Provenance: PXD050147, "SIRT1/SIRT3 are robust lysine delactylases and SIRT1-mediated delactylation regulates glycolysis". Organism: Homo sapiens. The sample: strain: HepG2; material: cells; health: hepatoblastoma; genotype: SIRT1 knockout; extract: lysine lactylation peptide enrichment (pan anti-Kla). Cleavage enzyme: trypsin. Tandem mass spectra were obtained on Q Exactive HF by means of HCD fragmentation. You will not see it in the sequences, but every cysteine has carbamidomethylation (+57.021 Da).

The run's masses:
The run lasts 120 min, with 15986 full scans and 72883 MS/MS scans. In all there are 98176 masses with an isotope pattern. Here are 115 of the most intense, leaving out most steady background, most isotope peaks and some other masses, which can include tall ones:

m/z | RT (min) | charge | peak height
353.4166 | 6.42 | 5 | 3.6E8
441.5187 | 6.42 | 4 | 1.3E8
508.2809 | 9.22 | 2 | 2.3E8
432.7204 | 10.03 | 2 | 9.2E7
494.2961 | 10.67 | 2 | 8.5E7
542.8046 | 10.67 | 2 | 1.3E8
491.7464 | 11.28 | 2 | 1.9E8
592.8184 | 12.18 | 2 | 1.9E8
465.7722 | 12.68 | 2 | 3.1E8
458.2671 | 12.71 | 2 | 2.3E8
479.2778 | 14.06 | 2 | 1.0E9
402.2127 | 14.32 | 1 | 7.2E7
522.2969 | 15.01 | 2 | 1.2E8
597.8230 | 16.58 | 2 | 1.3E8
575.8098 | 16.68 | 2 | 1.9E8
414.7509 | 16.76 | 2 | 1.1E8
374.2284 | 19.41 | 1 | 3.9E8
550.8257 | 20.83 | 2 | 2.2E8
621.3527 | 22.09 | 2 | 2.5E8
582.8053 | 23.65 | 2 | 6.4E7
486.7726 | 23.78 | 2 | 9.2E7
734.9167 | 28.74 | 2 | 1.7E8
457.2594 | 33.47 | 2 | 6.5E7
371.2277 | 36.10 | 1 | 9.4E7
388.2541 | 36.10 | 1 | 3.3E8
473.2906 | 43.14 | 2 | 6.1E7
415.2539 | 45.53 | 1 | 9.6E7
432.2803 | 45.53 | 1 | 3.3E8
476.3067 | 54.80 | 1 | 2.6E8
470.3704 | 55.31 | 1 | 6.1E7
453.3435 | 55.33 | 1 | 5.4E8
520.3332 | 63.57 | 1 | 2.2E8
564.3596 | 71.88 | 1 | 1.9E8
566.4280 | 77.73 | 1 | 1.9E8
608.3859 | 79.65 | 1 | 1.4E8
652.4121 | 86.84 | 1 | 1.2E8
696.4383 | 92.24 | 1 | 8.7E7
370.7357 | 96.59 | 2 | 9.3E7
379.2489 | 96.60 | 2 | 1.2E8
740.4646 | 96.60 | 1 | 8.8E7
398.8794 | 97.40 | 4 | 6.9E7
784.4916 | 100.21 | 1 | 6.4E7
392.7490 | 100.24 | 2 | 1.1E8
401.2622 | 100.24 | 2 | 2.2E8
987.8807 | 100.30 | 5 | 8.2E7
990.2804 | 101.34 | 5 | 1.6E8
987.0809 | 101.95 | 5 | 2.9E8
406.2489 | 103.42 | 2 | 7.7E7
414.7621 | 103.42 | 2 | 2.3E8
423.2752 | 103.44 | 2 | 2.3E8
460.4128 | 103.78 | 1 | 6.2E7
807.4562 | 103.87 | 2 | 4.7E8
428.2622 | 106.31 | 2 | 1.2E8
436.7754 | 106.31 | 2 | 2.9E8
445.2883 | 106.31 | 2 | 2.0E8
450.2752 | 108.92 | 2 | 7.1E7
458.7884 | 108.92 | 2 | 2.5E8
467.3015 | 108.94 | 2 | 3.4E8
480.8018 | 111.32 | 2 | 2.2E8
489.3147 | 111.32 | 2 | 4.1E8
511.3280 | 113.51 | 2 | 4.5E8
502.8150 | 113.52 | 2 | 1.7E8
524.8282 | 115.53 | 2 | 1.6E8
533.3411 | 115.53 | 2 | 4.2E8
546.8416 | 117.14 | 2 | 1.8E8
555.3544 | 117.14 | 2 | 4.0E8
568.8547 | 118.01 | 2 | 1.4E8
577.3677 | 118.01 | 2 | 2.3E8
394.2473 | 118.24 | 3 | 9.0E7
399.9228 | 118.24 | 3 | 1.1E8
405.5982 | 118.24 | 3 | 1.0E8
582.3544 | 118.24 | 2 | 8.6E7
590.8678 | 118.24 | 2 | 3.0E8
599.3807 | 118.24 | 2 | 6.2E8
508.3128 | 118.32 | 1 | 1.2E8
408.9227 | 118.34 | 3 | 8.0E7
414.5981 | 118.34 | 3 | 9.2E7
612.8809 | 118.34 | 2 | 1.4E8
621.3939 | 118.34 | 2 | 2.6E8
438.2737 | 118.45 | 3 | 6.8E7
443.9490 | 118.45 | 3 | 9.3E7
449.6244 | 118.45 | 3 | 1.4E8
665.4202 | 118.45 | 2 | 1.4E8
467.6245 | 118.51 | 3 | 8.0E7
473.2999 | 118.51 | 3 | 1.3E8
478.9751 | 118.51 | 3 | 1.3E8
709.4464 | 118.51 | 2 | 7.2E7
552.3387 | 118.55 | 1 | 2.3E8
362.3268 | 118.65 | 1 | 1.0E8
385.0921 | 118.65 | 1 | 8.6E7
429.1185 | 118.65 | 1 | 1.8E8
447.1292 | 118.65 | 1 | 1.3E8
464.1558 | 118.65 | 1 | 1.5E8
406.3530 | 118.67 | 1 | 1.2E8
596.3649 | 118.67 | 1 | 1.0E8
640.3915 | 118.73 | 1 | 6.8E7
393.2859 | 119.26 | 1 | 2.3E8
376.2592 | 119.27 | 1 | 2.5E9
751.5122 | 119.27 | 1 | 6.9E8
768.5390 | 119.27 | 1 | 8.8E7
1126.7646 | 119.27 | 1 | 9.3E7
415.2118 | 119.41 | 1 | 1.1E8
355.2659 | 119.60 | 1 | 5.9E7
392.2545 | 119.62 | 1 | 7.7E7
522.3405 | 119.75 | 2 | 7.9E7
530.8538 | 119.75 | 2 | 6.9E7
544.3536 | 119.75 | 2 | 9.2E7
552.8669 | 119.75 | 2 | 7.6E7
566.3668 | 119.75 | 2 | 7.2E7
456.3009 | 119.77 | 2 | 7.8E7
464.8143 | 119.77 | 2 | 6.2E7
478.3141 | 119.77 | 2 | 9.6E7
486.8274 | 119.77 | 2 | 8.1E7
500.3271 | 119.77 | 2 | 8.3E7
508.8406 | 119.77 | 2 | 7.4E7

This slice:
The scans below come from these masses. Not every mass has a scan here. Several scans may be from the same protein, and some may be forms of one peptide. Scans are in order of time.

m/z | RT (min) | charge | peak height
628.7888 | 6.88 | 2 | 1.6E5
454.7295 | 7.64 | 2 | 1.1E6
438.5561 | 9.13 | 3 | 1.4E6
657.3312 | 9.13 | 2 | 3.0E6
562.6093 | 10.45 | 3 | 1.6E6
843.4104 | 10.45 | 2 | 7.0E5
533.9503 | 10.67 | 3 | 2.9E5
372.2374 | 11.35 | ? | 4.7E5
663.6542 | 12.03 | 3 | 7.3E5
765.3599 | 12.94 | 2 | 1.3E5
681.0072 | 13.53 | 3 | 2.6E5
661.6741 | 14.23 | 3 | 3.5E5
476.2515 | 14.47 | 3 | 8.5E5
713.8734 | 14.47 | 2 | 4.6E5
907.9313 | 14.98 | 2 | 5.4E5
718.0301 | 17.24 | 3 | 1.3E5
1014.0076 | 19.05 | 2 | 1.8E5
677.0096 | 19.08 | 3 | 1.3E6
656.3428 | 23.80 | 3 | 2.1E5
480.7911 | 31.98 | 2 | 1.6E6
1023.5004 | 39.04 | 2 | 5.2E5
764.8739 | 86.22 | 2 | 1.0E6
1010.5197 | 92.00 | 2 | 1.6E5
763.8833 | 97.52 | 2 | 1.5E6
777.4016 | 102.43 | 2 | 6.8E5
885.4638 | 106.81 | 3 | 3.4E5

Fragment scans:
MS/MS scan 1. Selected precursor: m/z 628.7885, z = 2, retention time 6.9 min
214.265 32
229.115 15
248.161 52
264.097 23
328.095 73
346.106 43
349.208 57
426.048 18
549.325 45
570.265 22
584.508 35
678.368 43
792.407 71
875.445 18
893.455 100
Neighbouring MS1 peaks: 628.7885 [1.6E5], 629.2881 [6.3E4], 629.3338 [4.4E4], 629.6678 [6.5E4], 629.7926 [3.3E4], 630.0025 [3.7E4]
Ranking:
- ESM[Oxidation]TNEK[Lactyl]TTK	medium, 75%
What each peak is:
214.265 32 ?
229.115 15 ?
248.161 52 y2
264.097 23 ?
328.095 73 ?
346.106 43 b3-H2O
349.208 57 y3
426.048 18 ?
549.325 45 y4
570.265 22 ?
584.508 35 ?
678.368 43 y5
792.407 71 y6
875.445 18 y7-H2O
893.455 100 y7

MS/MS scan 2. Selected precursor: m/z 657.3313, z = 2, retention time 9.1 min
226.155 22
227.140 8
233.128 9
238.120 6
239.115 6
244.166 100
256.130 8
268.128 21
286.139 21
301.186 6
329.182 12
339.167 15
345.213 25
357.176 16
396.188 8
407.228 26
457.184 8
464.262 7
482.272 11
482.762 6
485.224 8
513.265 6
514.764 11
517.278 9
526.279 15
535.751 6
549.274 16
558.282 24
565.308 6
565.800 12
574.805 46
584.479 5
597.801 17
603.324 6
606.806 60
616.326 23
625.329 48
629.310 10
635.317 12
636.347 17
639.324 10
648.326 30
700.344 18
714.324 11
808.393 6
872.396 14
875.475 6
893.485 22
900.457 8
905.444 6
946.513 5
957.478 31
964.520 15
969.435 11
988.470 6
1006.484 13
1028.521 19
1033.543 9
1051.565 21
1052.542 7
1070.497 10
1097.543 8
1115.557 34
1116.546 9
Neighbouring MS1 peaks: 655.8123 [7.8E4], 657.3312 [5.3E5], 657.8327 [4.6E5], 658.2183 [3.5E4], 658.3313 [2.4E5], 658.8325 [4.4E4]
Ranking:
- TPSAGK[Lactyl]AM[Oxidation]HTPK	fairly high, 90%
What each peak is:
226.155 22 y2-H2O
227.140 8 y2-NH3
233.128 9 ?
238.120 6 int PSA-H2O
239.115 6 int HT
244.166 100 y2
256.130 8 int PSA
268.128 21 b3-H2O
286.139 21 b3
301.186 6 ?
329.182 12 a4
339.167 15 b4-H2O
345.213 25 y3
357.176 16 b4
396.188 8 b5-H2O
407.228 26 ?
457.184 8 int AM[Oxidation]HT
464.262 7 y4-H2O
482.272 11 y4
482.762 6 y9-CH4SO++
485.224 8 b9++
513.265 6 int PSAGK[Lactyl]
514.764 11 y9++
517.278 9 ?
526.279 15 y10-CH4SO++
535.751 6 b10++
549.274 16 y10-H2O++
558.282 24 y10++
565.308 6 y5-CH4SO
565.800 12 ?
574.805 46 y11-CH4SO++
584.479 5 ?
597.801 17 y11-H2O++
603.324 6 ?
606.806 60 y11++
616.326 23 ?
625.329 48 precursor-CH4SO++
629.310 10 y5
635.317 12 ?
636.347 17 y6-CH4SO
639.324 10 ?
648.326 30 precursor-H2O++
700.344 18 y6
714.324 11 ?
808.393 6 ?
872.396 14 ?
875.475 6 ?
893.485 22 y8-CH4SO
900.457 8 y7
905.444 6 b9-CH4SO
946.513 5 ?
957.478 31 y8
964.520 15 y9-CH4SO
969.435 11 b9
988.470 6 ?
1006.484 13 ?
1028.521 19 y9
1033.543 9 ?
1051.565 21 ?
1052.542 7 ?
1070.497 10 b10
1097.543 8 y10-H2O
1115.557 34 y10
1116.546 9 ?

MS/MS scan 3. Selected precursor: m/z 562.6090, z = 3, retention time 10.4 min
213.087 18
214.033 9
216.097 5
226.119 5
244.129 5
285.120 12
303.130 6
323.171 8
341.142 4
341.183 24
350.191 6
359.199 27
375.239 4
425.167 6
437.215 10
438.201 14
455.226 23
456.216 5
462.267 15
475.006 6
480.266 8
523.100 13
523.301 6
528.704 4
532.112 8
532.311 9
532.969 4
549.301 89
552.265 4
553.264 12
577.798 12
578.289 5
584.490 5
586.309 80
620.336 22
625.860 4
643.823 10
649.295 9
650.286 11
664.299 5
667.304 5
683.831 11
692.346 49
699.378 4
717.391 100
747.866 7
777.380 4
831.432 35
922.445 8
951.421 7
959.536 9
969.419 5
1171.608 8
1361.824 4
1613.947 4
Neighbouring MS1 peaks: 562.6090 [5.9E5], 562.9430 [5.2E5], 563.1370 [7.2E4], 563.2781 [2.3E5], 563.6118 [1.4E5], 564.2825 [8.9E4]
Ranking:
- SSQPDPDKNPASSK[Lactyl]R	medium, 75%
What each peak is:
213.087 18 int PD
214.033 9 ?
216.097 5 int SQ
226.119 5 int QP
244.129 5 int DK
285.120 12 b3-H2O
303.130 6 b3
323.171 8 ?
341.142 4 ?
341.183 24 int PDK
350.191 6 y6-H2O++
359.199 27 y6++
375.239 4 y2
425.167 6 int PDPD
437.215 10 ?
438.201 14 int QPDP
455.226 23 int PDKN
456.216 5 ?
462.267 15 y3
475.006 6 ?
480.266 8 y8++
523.100 13 ?
523.301 6 ?
528.704 4 ?
532.112 8 ?
532.311 9 ?
532.969 4 ?
549.301 89 y4
552.265 4 ?
553.264 12 int PDPDK
577.798 12 y10-NH3++
578.289 5 ?
584.490 5 ?
586.309 80 y10++
620.336 22 y5
625.860 4 ?
643.823 10 y11++
649.295 9 ?
650.286 11 ?
664.299 5 ?
667.304 5 int PDPDKN
683.831 11 y12-NH3++
692.346 49 y12++
699.378 4 y6-H2O
717.391 100 y6
747.866 7 y13-NH3++
777.380 4 ?
831.432 35 y7
922.445 8 ?
951.421 7 b9-H2O
959.536 9 y8
969.419 5 b9
1171.608 8 y10
1361.824 4 ?
1613.947 4 ?

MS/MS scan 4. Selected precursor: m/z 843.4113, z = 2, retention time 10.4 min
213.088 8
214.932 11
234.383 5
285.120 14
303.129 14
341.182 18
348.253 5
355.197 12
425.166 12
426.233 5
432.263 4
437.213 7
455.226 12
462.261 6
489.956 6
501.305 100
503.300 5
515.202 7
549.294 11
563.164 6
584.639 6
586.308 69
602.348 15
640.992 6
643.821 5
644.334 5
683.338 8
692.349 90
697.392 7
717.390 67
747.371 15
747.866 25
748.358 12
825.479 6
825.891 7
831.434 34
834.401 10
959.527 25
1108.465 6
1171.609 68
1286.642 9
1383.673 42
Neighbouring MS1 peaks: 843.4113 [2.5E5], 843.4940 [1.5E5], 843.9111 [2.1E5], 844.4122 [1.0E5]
Ranking:
- SSQPDPDKNPASSK[Lactyl]R	medium, 70%
What each peak is:
213.088 8 int PD
214.932 11 ?
234.383 5 ?
285.120 14 b3-H2O
303.129 14 b3
341.182 18 int PDK
348.253 5 ?
355.197 12 ?
425.166 12 int PDPD
426.233 5 ?
432.263 4 ?
437.213 7 ?
455.226 12 int PDKN
462.261 6 y3
489.956 6 ?
501.305 100 ?
503.300 5 ?
515.202 7 b5
549.294 11 y4
563.164 6 ?
584.639 6 ?
586.308 69 y10++
602.348 15 ?
640.992 6 ?
643.821 5 y11++
644.334 5 ?
683.338 8 y12-H2O++
692.349 90 y12++
697.392 7 ?
717.390 67 y6
747.371 15 y13-H2O++
747.866 25 y13-NH3++
748.358 12 ?
825.479 6 ?
825.891 7 ?
831.434 34 y7
834.401 10 precursor-H2O++
959.527 25 y8
1108.465 6 ?
1171.609 68 y10
1286.642 9 y11
1383.673 42 y12

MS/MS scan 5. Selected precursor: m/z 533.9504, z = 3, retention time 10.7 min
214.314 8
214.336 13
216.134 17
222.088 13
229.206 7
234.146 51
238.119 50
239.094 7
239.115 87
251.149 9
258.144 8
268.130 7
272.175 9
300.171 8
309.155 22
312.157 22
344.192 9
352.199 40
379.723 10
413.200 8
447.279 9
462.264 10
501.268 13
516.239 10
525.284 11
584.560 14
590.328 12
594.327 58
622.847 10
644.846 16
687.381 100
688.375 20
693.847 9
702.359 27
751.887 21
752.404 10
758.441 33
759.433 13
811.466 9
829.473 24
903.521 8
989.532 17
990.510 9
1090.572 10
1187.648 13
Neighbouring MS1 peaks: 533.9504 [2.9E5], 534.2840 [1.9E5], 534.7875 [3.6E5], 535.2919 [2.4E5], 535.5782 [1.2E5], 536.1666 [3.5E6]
Ranking:
- PVDTPTSSKPQSK[Lactyl]R	fairly high, 90%
What each peak is:
214.314 8 ?
214.336 13 ?
216.134 17 ?
222.088 13 ?
229.206 7 ?
234.146 51 ?
238.119 50 ?
239.094 7 ?
239.115 87 ?
251.149 9 ?
258.144 8 ?
268.130 7 ?
272.175 9 ?
300.171 8 ?
309.155 22 ?
312.157 22 b3
344.192 9 y5++
352.199 40 ?
379.723 10 ?
413.200 8 b4
447.279 9 ?
462.264 10 y3
501.268 13 int PTSSK
516.239 10 ?
525.284 11 ?
584.560 14 ?
590.328 12 y4
594.327 58 y10++
622.847 10 ?
644.846 16 y11++
687.381 100 y5
688.375 20 ?
693.847 9 y12-NH3++
702.359 27 y12++
751.887 21 y13++
752.404 10 ?
758.441 33 ?
759.433 13 ?
811.466 9 ?
829.473 24 ?
903.521 8 ?
989.532 17 y8
990.510 9 ?
1090.572 10 y9
1187.648 13 y10

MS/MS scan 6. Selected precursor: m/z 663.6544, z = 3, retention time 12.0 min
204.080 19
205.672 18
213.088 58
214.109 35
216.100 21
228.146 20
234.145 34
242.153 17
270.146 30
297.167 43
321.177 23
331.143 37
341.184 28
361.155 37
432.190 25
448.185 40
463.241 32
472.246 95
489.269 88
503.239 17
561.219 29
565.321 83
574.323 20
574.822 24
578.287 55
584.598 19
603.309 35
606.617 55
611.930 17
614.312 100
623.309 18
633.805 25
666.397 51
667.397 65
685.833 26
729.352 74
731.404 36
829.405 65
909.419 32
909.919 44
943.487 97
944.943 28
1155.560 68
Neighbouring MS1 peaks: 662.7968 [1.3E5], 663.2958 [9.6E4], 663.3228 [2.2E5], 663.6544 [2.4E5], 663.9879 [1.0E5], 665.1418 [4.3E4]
Ranking:
- VACK[Lactyl]SSQPDPDKNPASSK selected as M+1	fairly high, 90%
What each peak is:
204.080 19 ?
205.672 18 ?
213.088 58 int PD
214.109 35 ?
216.100 21 int SQ
228.146 20 ?
234.145 34 y2
242.153 17 ?
270.146 30 ?
297.167 43 ?
321.177 23 y3
331.143 37 b3
341.184 28 int PDK
361.155 37 int CK[Lactyl]
432.190 25 int ACK[Lactyl]
448.185 40 int CK[Lactyl]S
463.241 32 y9-H2O++
472.246 95 y9++
489.269 88 y5
503.239 17 ?
561.219 29 ?
565.321 83 ?
574.323 20 ?
574.822 24 ?
578.287 55 y11++
584.598 19 ?
603.309 35 y6
606.617 55 y16+++
611.930 17 ?
614.312 100 ?
623.309 18 ?
633.805 25 y12-NH3++
666.397 51 ?
667.397 65 ?
685.833 26 y13++
729.352 74 y14++
731.404 36 y7
829.405 65 y15++
909.419 32 y16++
909.919 44 y16++ 13C
943.487 97 y9
944.943 28 y17++
1155.560 68 y11

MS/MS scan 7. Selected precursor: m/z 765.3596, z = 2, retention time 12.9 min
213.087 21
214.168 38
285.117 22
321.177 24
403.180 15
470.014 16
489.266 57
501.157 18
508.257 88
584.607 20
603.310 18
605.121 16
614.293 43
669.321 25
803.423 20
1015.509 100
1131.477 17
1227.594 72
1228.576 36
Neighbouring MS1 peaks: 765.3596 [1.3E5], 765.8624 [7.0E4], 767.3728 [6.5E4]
Ranking:
- SSQPDPDK[Lactyl]NPASSK	low, 40%
What each peak is:
213.087 21 int PD
214.168 38 ?
285.117 22 b3-H2O
321.177 24 y3
403.180 15 ?
470.014 16 ?
489.266 57 y5
501.157 18 ?
508.257 88 y9++
584.607 20 ?
603.310 18 y6
605.121 16 ?
614.293 43 y11++
669.321 25 y12-H2O++
803.423 20 y7
1015.509 100 y9
1131.477 17 ?
1227.594 72 y11
1228.576 36 ?

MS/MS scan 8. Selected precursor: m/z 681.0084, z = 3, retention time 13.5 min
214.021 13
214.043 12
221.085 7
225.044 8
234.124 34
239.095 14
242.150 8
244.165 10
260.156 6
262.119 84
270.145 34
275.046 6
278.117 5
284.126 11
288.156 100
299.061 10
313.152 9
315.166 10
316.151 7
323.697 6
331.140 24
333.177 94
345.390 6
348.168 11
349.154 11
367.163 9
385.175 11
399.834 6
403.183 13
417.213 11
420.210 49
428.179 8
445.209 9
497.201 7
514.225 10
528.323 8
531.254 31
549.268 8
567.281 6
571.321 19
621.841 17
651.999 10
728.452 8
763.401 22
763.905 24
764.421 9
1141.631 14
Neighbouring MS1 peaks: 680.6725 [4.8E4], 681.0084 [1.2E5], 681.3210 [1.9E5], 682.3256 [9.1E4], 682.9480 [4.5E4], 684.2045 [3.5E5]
Ranking:
- SPQSDPADTPTNTK[Lactyl]QRPK selected as M+1	low, 40%
What each peak is:
214.021 13 ?
214.043 12 ?
221.085 7 ?
225.044 8 ?
234.124 34 ?
239.095 14 ?
242.150 8 ?
244.165 10 y2
260.156 6 ?
262.119 84 ?
270.145 34 ?
275.046 6 ?
278.117 5 ?
284.126 11 ?
288.156 100 ?
299.061 10 ?
313.152 9 b3
315.166 10 ?
316.151 7 ?
323.697 6 ?
331.140 24 ?
333.177 94 ?
345.390 6 ?
348.168 11 ?
349.154 11 ?
367.163 9 ?
385.175 11 ?
399.834 6 ?
403.183 13 ?
417.213 11 ?
420.210 49 ?
428.179 8 ?
445.209 9 ?
497.201 7 b5-H2O
514.225 10 ?
528.323 8 y4
531.254 31 ?
549.268 8 ?
567.281 6 ?
571.321 19 y9++
621.841 17 y10++
651.999 10 ?
728.452 8 y5
763.401 22 y13++
763.905 24 y13++ 13C
764.421 9 ?
1141.631 14 y9

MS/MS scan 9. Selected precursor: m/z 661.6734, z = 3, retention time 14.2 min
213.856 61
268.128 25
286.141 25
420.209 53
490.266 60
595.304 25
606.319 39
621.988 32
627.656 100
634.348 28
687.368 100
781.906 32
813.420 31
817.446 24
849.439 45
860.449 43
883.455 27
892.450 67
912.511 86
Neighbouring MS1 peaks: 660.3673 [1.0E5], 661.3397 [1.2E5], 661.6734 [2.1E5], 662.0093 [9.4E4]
Ranking:
- TPSAGK[Lactyl]AM[Oxidation]HTPKPAVSGEK selected as M+1	low, 40%
What each peak is:
213.856 61 ?
268.128 25 b3-H2O
286.141 25 b3
420.209 53 y4
490.266 60 ?
595.304 25 y17+++
606.319 39 ?
621.988 32 ?
627.656 100 y18+++
634.348 28 ?
687.368 100 y7
781.906 32 b15++
813.420 31 y15++
817.446 24 ?
849.439 45 ?
860.449 43 ?
883.455 27 y17-H2O++
892.450 67 y17++
912.511 86 y9

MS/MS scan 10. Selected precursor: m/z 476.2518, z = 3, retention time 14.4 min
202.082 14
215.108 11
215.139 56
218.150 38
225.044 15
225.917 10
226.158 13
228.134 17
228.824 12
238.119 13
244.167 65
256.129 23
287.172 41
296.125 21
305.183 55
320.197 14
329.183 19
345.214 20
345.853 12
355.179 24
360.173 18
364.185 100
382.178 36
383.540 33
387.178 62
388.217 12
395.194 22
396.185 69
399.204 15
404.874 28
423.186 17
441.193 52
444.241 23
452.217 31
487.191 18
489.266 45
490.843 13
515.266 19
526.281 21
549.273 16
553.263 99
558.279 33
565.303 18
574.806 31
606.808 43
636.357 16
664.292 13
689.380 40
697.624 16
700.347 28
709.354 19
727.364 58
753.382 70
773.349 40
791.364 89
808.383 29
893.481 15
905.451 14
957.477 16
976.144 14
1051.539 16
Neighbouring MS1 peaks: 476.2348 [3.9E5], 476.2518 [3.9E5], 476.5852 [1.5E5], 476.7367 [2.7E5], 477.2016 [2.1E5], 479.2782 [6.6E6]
Ranking:
- LTPSAGK[Lactyl]AM[Oxidation]HTPK	low, 40%
What each peak is:
202.082 14 ?
215.108 11 ?
215.139 56 b2
218.150 38 ?
225.044 15 ?
225.917 10 ?
226.158 13 y2-H2O
228.134 17 ?
228.824 12 ?
238.119 13 ?
244.167 65 y2
256.129 23 ?
287.172 41 ?
296.125 21 ?
305.183 55 ?
320.197 14 ?
329.183 19 ?
345.214 20 y3
345.853 12 ?
355.179 24 ?
360.173 18 ?
364.185 100 ?
382.178 36 ?
383.540 33 ?
387.178 62 ?
388.217 12 ?
395.194 22 ?
396.185 69 ?
399.204 15 ?
404.874 28 y11+++
423.186 17 ?
441.193 52 ?
444.241 23 ?
452.217 31 ?
487.191 18 ?
489.266 45 ?
490.843 13 ?
515.266 19 ?
526.281 21 y10-CH4SO++
549.273 16 y10-H2O++
553.263 99 ?
558.279 33 y10++
565.303 18 ?
574.806 31 y11-CH4SO++
606.808 43 y11++
636.357 16 ?
664.292 13 ?
689.380 40 ?
697.624 16 ?
700.347 28 y6
709.354 19 ?
727.364 58 ?
753.382 70 ?
773.349 40 ?
791.364 89 ?
808.383 29 ?
893.481 15 y8-CH4SO
905.451 14 ?
957.477 16 y8
976.144 14 ?
1051.539 16 ?

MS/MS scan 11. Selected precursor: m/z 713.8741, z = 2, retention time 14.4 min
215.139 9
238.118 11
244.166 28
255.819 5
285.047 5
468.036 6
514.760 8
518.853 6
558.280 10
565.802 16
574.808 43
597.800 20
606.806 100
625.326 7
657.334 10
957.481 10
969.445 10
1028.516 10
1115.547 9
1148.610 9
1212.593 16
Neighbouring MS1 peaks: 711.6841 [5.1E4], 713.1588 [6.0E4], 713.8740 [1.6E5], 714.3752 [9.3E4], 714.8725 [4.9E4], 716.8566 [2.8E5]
Against scan 2, this peptide measures about 113.09 Da heavier. Recurring here: scan 2's y2, y8, y9, y9++, y10, y10++ and y11++.
Ranking:
- LTPSAGK[Lactyl]AM[Oxidation]HTPK	medium, 70%
What each peak is:
215.139 9 b2
238.118 11 ?
244.166 28 y2
255.819 5 ?
285.047 5 ?
468.036 6 ?
514.760 8 y9++
518.853 6 ?
558.280 10 y10++
565.802 16 ?
574.808 43 y11-CH4SO++
597.800 20 y11-H2O++
606.806 100 y11++
625.326 7 y12-CH4SO++
657.334 10 y12++
957.481 10 y8
969.445 10 ?
1028.516 10 y9
1115.547 9 y10
1148.610 9 y11-CH4SO
1212.593 16 y11

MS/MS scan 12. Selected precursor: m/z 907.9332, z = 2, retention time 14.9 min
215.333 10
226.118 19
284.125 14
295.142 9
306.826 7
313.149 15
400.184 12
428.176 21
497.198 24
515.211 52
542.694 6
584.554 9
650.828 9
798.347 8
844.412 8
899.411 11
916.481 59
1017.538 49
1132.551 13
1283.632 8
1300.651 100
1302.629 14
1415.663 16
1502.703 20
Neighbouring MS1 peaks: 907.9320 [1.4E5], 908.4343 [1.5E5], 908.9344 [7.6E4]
Ranking:
- SPQSDPADTPTNTK[Lactyl]QR	low, 40%
What each peak is:
215.333 10 ?
226.118 19 int PQ
284.125 14 int DPA
295.142 9 b3-H2O
306.826 7 ?
313.149 15 b3
400.184 12 b4
428.176 21 int PQSD
497.198 24 b5-H2O
515.211 52 b5
542.694 6 ?
584.554 9 ?
650.828 9 y11++
798.347 8 ?
844.412 8 ?
899.411 11 precursor-NH3++
916.481 59 y7
1017.538 49 y8
1132.551 13 y9
1283.632 8 y11-NH3
1300.651 100 y11
1302.629 14 ?
1415.663 16 y12
1502.703 20 y13

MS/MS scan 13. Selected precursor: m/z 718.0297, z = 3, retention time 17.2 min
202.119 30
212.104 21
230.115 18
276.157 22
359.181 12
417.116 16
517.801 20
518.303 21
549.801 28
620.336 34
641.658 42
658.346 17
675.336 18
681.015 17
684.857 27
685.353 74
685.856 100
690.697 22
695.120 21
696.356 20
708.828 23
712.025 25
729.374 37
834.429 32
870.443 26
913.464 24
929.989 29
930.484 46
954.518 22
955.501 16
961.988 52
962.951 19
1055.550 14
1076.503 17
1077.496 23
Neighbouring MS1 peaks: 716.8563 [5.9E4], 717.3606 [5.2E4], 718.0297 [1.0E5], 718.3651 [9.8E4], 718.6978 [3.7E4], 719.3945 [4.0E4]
Ranking:
- QTPSAGK[Lactyl]AM[Oxidation]HTPKPAVGEEK	very low, 30%
- QTPSAGKAM[Oxidation]HTPK[Lactyl]PAVGEEK	very low, 5%
These differ only in where the modification sits.
What each peak is (top candidate):
202.119 30 a2
212.104 21 b2-H2O
230.115 18 b2
276.157 22 y2
359.181 12 ?
417.116 16 ?
517.801 20 ?
518.303 21 ?
549.801 28 ?
620.336 34 ?
641.658 42 ?
658.346 17 ?
675.336 18 ?
681.015 17 ?
684.857 27 ?
685.353 74 ?
685.856 100 ?
690.697 22 ?
695.120 21 ?
696.356 20 ?
708.828 23 ?
712.025 25 precursor-H2O+++
729.374 37 y7
834.429 32 y15++
870.443 26 ?
913.464 24 y17++
929.989 29 y18-CH4SO++
930.484 46 y18-CH4SO++ 13C
954.518 22 ?
955.501 16 ?
961.988 52 y18++
962.951 19 ?
1055.550 14 ?
1076.503 17 ?
1077.496 23 ?

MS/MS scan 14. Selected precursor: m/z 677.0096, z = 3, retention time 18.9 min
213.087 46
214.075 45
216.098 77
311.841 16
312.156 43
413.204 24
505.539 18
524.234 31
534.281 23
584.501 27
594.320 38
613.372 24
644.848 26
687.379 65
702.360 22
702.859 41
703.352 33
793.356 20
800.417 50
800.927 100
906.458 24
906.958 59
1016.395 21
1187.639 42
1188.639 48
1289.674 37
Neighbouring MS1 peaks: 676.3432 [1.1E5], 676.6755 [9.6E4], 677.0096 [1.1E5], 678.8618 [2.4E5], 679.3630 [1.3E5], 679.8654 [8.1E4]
Ranking:
- SQPDPVDTPTSSKPQSK[Lactyl]R selected as M+2	low, 40%
What each peak is:
213.087 46 ?
214.075 45 ?
216.098 77 b2
311.841 16 ?
312.156 43 int DPV
413.204 24 int PVDT
505.539 18 ?
524.234 31 int PDPVD
534.281 23 ?
584.501 27 ?
594.320 38 y10++
613.372 24 ?
644.848 26 y11++
687.379 65 y5
702.360 22 y12++
702.859 41 y12++ 13C
703.352 33 ?
793.356 20 ?
800.417 50 y14++
800.927 100 ?
906.458 24 y16++
906.958 59 y16++ 13C
1016.395 21 ?
1187.639 42 y10
1188.639 48 y10 13C
1289.674 37 ?

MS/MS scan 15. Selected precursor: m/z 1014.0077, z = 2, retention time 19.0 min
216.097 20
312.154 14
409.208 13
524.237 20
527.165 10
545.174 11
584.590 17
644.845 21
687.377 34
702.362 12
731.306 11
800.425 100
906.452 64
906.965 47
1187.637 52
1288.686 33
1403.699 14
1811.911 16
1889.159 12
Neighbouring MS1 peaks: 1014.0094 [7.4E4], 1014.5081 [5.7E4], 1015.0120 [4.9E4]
Ranking:
- SQPDPVDTPTSSKPQSK[Lactyl]R	low, 40%
What each peak is:
216.097 20 b2
312.154 14 int DPV
409.208 13 int PDPV
524.237 20 int PDPVD
527.165 10 ?
545.174 11 ?
584.590 17 ?
644.845 21 y11++
687.377 34 y5
702.362 12 y12++
731.306 11 ?
800.425 100 y14++
906.452 64 y16++
906.965 47 ?
1187.637 52 y10
1288.686 33 y11
1403.699 14 y12
1811.911 16 y16
1889.159 12 ?

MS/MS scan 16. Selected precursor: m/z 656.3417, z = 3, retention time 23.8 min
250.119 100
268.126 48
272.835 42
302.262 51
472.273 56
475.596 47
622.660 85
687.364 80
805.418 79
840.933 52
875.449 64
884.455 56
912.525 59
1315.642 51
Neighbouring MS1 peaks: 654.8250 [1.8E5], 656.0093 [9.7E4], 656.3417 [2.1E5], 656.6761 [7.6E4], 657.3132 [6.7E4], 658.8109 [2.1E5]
Ranking:
- TPSAGK[Lactyl]AMHTPKPAVSGEK selected as M+1	very low, 35%
What each peak is:
250.119 100 ?
268.126 48 b3-H2O
272.835 42 ?
302.262 51 ?
472.273 56 ?
475.596 47 ?
622.660 85 ?
687.364 80 y7
805.418 79 y15++
840.933 52 y16++
875.449 64 y17-H2O++
884.455 56 y17++
912.525 59 y9
1315.642 51 ?

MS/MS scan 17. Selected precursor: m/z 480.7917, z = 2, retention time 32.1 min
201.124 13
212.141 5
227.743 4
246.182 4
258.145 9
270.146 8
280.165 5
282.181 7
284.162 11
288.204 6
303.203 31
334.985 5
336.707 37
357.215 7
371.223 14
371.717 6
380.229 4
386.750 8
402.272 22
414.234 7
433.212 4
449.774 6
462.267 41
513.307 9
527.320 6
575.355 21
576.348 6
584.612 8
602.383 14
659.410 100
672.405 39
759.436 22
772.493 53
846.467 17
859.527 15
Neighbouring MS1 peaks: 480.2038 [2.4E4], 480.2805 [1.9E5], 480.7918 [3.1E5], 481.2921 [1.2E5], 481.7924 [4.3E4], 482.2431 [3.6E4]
Ranking:
- TSLGK[Lactyl]VGVK	medium, 75%
What each peak is:
201.124 13 int SL
212.141 5 ?
227.743 4 ?
246.182 4 y2
258.145 9 int GK[Lactyl]
270.146 8 ?
280.165 5 ?
282.181 7 ?
284.162 11 b3-H2O
288.204 6 ?
303.203 31 y3
334.985 5 ?
336.707 37 ?
357.215 7 int GK[Lactyl]V
371.223 14 ?
371.717 6 ?
380.229 4 ?
386.750 8 y7++
402.272 22 y4
414.234 7 int GK[Lactyl]VG
433.212 4 ?
449.774 6 ?
462.267 41 ?
513.307 9 ?
527.320 6 ?
575.355 21 ?
576.348 6 ?
584.612 8 ?
602.383 14 y5
659.410 100 y6
672.405 39 ?
759.436 22 ?
772.493 53 y7
846.467 17 ?
859.527 15 y8

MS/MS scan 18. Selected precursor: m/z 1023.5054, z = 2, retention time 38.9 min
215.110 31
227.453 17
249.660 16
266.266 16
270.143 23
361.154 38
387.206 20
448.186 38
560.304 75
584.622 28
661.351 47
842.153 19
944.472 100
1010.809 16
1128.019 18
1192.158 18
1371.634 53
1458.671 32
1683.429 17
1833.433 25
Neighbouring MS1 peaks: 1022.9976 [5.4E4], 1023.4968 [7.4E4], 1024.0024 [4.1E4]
Ranking:
- ILCK[Lactyl]SPQSDPADTPTNTK selected as M+1	low, 40%
What each peak is:
215.110 31 ?
227.453 17 ?
249.660 16 ?
266.266 16 ?
270.143 23 ?
361.154 38 int CK[Lactyl]
387.206 20 b3
448.186 38 int CK[Lactyl]S
560.304 75 y5
584.622 28 ?
661.351 47 y6
842.153 19 ?
944.472 100 y9
1010.809 16 ?
1128.019 18 ?
1192.158 18 ?
1371.634 53 y13
1458.671 32 y14
1683.429 17 ?
1833.433 25 ?

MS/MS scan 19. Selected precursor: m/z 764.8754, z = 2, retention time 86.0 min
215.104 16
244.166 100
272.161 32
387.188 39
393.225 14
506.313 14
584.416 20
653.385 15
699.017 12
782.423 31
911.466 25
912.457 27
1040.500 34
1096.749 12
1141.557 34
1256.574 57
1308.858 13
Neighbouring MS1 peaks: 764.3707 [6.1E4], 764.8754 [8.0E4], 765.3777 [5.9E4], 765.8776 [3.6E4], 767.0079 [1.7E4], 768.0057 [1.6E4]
Ranking:
- K[Lactyl]ADTEEEFLAFR selected as M+1	fairly high, 90%
What each peak is:
215.104 16 ?
244.166 100 a2
272.161 32 b2
387.188 39 b3
393.225 14 y3
506.313 14 y4
584.416 20 ?
653.385 15 y5
699.017 12 ?
782.423 31 y6
911.466 25 y7
912.457 27 ?
1040.500 34 y8
1096.749 12 ?
1141.557 34 y9
1256.574 57 y10
1308.858 13 ?

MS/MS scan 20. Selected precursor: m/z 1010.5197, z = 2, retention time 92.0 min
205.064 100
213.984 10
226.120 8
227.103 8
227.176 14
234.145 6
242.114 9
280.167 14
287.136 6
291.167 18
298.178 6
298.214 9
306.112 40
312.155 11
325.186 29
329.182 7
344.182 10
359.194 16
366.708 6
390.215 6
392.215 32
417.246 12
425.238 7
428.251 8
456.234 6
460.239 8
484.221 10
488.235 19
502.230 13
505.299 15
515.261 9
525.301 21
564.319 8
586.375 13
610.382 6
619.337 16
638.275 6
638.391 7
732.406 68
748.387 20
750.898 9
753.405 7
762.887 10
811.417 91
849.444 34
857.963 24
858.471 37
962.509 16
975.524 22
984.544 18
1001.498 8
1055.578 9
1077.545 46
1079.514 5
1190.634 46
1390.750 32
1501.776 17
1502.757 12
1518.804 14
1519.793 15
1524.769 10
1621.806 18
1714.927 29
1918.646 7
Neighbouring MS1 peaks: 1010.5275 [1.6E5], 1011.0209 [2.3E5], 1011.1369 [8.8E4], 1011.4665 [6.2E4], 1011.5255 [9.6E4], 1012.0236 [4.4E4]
Ranking:
- M[Oxidation]GTPVQK[Lactyl]LDLTENLTGSK	fairly high, 90%
What each peak is:
205.064 100 b2
213.984 10 ?
226.120 8 ?
227.103 8 ?
227.176 14 ?
234.145 6 y2
242.114 9 b3-CH4SO
280.167 14 int TPV-H2O
287.136 6 ?
291.167 18 y3
298.178 6 int TPV
298.214 9 ?
306.112 40 b3
312.155 11 ?
325.186 29 int PVQ
329.182 7 int QK[Lactyl]
344.182 10 int LTE
359.194 16 int LTGS
366.708 6 ?
390.215 6 ?
392.215 32 y4
417.246 12 ?
425.238 7 ?
428.251 8 int VQK[Lactyl]
456.234 6 ?
460.239 8 ?
484.221 10 b5-H2O
488.235 19 ?
502.230 13 b5
505.299 15 y5
515.261 9 ?
525.301 21 int PVQK[Lactyl]
564.319 8 ?
586.375 13 ?
610.382 6 ?
619.337 16 y6
638.275 6 ?
638.391 7 int PVQK[Lactyl]L
732.406 68 ?
748.387 20 y7
750.898 9 y13-H2O++
753.405 7 ?
762.887 10 ?
811.417 91 ?
849.444 34 y8
857.963 24 y15++
858.471 37 y15++ 13C
962.509 16 y9
975.524 22 ?
984.544 18 ?
1001.498 8 ?
1055.578 9 ?
1077.545 46 y10
1079.514 5 ?
1190.634 46 y11
1390.750 32 y12
1501.776 17 y13-NH3
1502.757 12 ?
1518.804 14 y13
1519.793 15 ?
1524.769 10 ?
1621.806 18 ?
1714.927 29 y15
1918.646 7 ?

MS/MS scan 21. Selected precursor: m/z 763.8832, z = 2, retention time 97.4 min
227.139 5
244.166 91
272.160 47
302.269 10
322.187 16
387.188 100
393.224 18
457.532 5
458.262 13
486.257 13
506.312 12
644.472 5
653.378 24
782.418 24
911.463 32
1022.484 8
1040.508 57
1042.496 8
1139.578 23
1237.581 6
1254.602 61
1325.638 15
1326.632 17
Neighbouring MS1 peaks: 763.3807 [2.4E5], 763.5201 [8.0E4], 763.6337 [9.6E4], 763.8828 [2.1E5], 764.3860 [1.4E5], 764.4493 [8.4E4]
Ranking:
- K[Lactyl]ADVEEEFLAFR selected as M+1	fairly high, 90%
What each peak is:
227.139 5 ?
244.166 91 a2
272.160 47 b2
302.269 10 ?
322.187 16 y2
387.188 100 b3
393.224 18 y3
457.532 5 ?
458.262 13 a4
486.257 13 b4
506.312 12 y4
644.472 5 ?
653.378 24 y5
782.418 24 y6
911.463 32 y7
1022.484 8 y8-H2O
1040.508 57 y8
1042.496 8 ?
1139.578 23 y9
1237.581 6 y10-NH3
1254.602 61 y10
1325.638 15 y11
1326.632 17 y11 13C

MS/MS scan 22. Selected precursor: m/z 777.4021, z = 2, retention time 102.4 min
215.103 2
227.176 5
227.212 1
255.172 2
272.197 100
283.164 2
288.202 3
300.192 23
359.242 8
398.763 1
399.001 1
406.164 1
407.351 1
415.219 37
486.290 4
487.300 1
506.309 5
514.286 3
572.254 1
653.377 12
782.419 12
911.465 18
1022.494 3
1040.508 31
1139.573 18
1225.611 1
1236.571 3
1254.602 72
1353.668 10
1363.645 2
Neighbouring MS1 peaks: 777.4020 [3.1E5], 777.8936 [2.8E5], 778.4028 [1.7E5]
Ranking:
- K[Lactyl]VDVEEEFFALR	medium, 75%
What each peak is:
215.103 2 int VD
227.176 5 ?
227.212 1 ?
255.172 2 ?
272.197 100 a2
283.164 2 b2-NH3
288.202 3 y2
300.192 23 b2
359.242 8 y3
398.763 1 ?
399.001 1 ?
406.164 1 int EEF
407.351 1 ?
415.219 37 b3
486.290 4 a4
487.300 1 ?
506.309 5 y4
514.286 3 b4
572.254 1 ?
653.377 12 y5
782.419 12 y6
911.465 18 y7
1022.494 3 y8-H2O
1040.508 31 y8
1139.573 18 y9
1225.611 1 ?
1236.571 3 ?
1254.602 72 y10
1353.668 10 y11
1363.645 2 ?

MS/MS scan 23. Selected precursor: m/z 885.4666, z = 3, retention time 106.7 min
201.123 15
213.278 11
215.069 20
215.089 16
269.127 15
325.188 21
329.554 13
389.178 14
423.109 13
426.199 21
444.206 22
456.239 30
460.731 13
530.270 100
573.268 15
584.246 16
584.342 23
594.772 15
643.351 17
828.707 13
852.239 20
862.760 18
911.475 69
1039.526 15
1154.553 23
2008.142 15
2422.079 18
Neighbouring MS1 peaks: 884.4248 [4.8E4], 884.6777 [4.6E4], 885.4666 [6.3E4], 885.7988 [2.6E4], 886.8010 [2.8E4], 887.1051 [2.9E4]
Ranking:
- DINTFLGTPVQK[Lactyl]LDQPGNLPGSNR selected as M+1	low, 40%
What each peak is:
201.123 15 a2
213.278 11 ?
215.069 20 ?
215.089 16 ?
269.127 15 ?
325.188 21 int PVQ
329.554 13 ?
389.178 14 ?
423.109 13 ?
426.199 21 b4-H2O
444.206 22 b4
456.239 30 y9++
460.731 13 ?
530.270 100 y5
573.268 15 b5-H2O
584.246 16 ?
584.342 23 ?
594.772 15 ?
643.351 17 y6
828.707 13 ?
852.239 20 ?
862.760 18 ?
911.475 69 y9
1039.526 15 y10
1154.553 23 y11
2008.142 15 ?
2422.079 18 ?

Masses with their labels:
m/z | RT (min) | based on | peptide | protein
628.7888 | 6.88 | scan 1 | ESM[Oxidation]TNEK[Lactyl]TTK (uncertain) | MKI67, if the peptide is right
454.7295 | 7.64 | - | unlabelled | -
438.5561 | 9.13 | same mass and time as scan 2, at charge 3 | TPSAGK[Lactyl]AM[Oxidation]HTPK | MKI67
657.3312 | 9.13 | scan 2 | TPSAGK[Lactyl]AM[Oxidation]HTPK | MKI67
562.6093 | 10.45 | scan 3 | SSQPDPDKNPASSK[Lactyl]R (uncertain) | MKI67, if the peptide is right
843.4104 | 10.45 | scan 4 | SSQPDPDKNPASSK[Lactyl]R (uncertain) | MKI67, if the peptide is right
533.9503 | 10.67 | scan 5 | PVDTPTSSKPQSK[Lactyl]R | MKI67
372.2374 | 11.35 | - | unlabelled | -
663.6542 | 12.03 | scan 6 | VACK[Lactyl]SSQPDPDKNPASSK selected as M+1 | MKI67
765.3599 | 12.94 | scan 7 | SSQPDPDK[Lactyl]NPASSK (only a guess) | MKI67, if the peptide is right
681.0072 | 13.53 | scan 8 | SPQSDPADTPTNTK[Lactyl]QRPK selected as M+1 (only a guess) | MKI67, if the peptide is right
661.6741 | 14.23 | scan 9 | TPSAGK[Lactyl]AM[Oxidation]HTPKPAVSGEK selected as M+1 (only a guess) | MKI67, if the peptide is right
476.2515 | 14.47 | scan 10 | LTPSAGK[Lactyl]AM[Oxidation]HTPK (only a guess) | MKI67, if the peptide is right
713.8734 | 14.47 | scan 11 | LTPSAGK[Lactyl]AM[Oxidation]HTPK (uncertain) | MKI67, if the peptide is right
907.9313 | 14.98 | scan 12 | SPQSDPADTPTNTK[Lactyl]QR (only a guess) | MKI67, if the peptide is right
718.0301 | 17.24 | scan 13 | QTPSAGK[Lactyl]AM[Oxidation]HTPKPAVGEEK (only a guess) | MKI67, if the peptide is right
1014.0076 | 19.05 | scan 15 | SQPDPVDTPTSSKPQSK[Lactyl]R (only a guess) | MKI67, if the peptide is right
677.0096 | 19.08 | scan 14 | SQPDPVDTPTSSKPQSK[Lactyl]R selected as M+2 (only a guess) | MKI67, if the peptide is right
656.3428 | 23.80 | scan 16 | TPSAGK[Lactyl]AMHTPKPAVSGEK selected as M+1 (only a guess) | MKI67, if the peptide is right
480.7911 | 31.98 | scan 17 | TSLGK[Lactyl]VGVK (uncertain) | MKI67, if the peptide is right
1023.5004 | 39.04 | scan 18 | ILCK[Lactyl]SPQSDPADTPTNTK selected as M+1 (only a guess) | MKI67, if the peptide is right
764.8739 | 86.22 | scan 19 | K[Lactyl]ADTEEEFLAFR selected as M+1 | MKI67
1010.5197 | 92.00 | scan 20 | M[Oxidation]GTPVQK[Lactyl]LDLTENLTGSK | MKI67
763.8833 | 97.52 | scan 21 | K[Lactyl]ADVEEEFLAFR selected as M+1 | MKI67
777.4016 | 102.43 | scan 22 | K[Lactyl]VDVEEEFFALR (uncertain) | MKI67, if the peptide is right
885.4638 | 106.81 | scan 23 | DINTFLGTPVQK[Lactyl]LDQPGNLPGSNR selected as M+1 (only a guess) | MKI67, if the peptide is right

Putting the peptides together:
- Scans 2, 5, 6, 19, 20 and 21: 6 peptides of Proliferation marker protein Ki-67 (MKI67, P46013). These scans cover residues 1500-1513, 1531-1542, 1555-1572, 1613-1630, 1761-1772 and 1883-1894 of its 3256 residues. Scans 1, 3, 4, 7, 8, 9, 10, 11, 12, 13, 14, 15, 16, 17, 18, 22 and 23 may belong here too.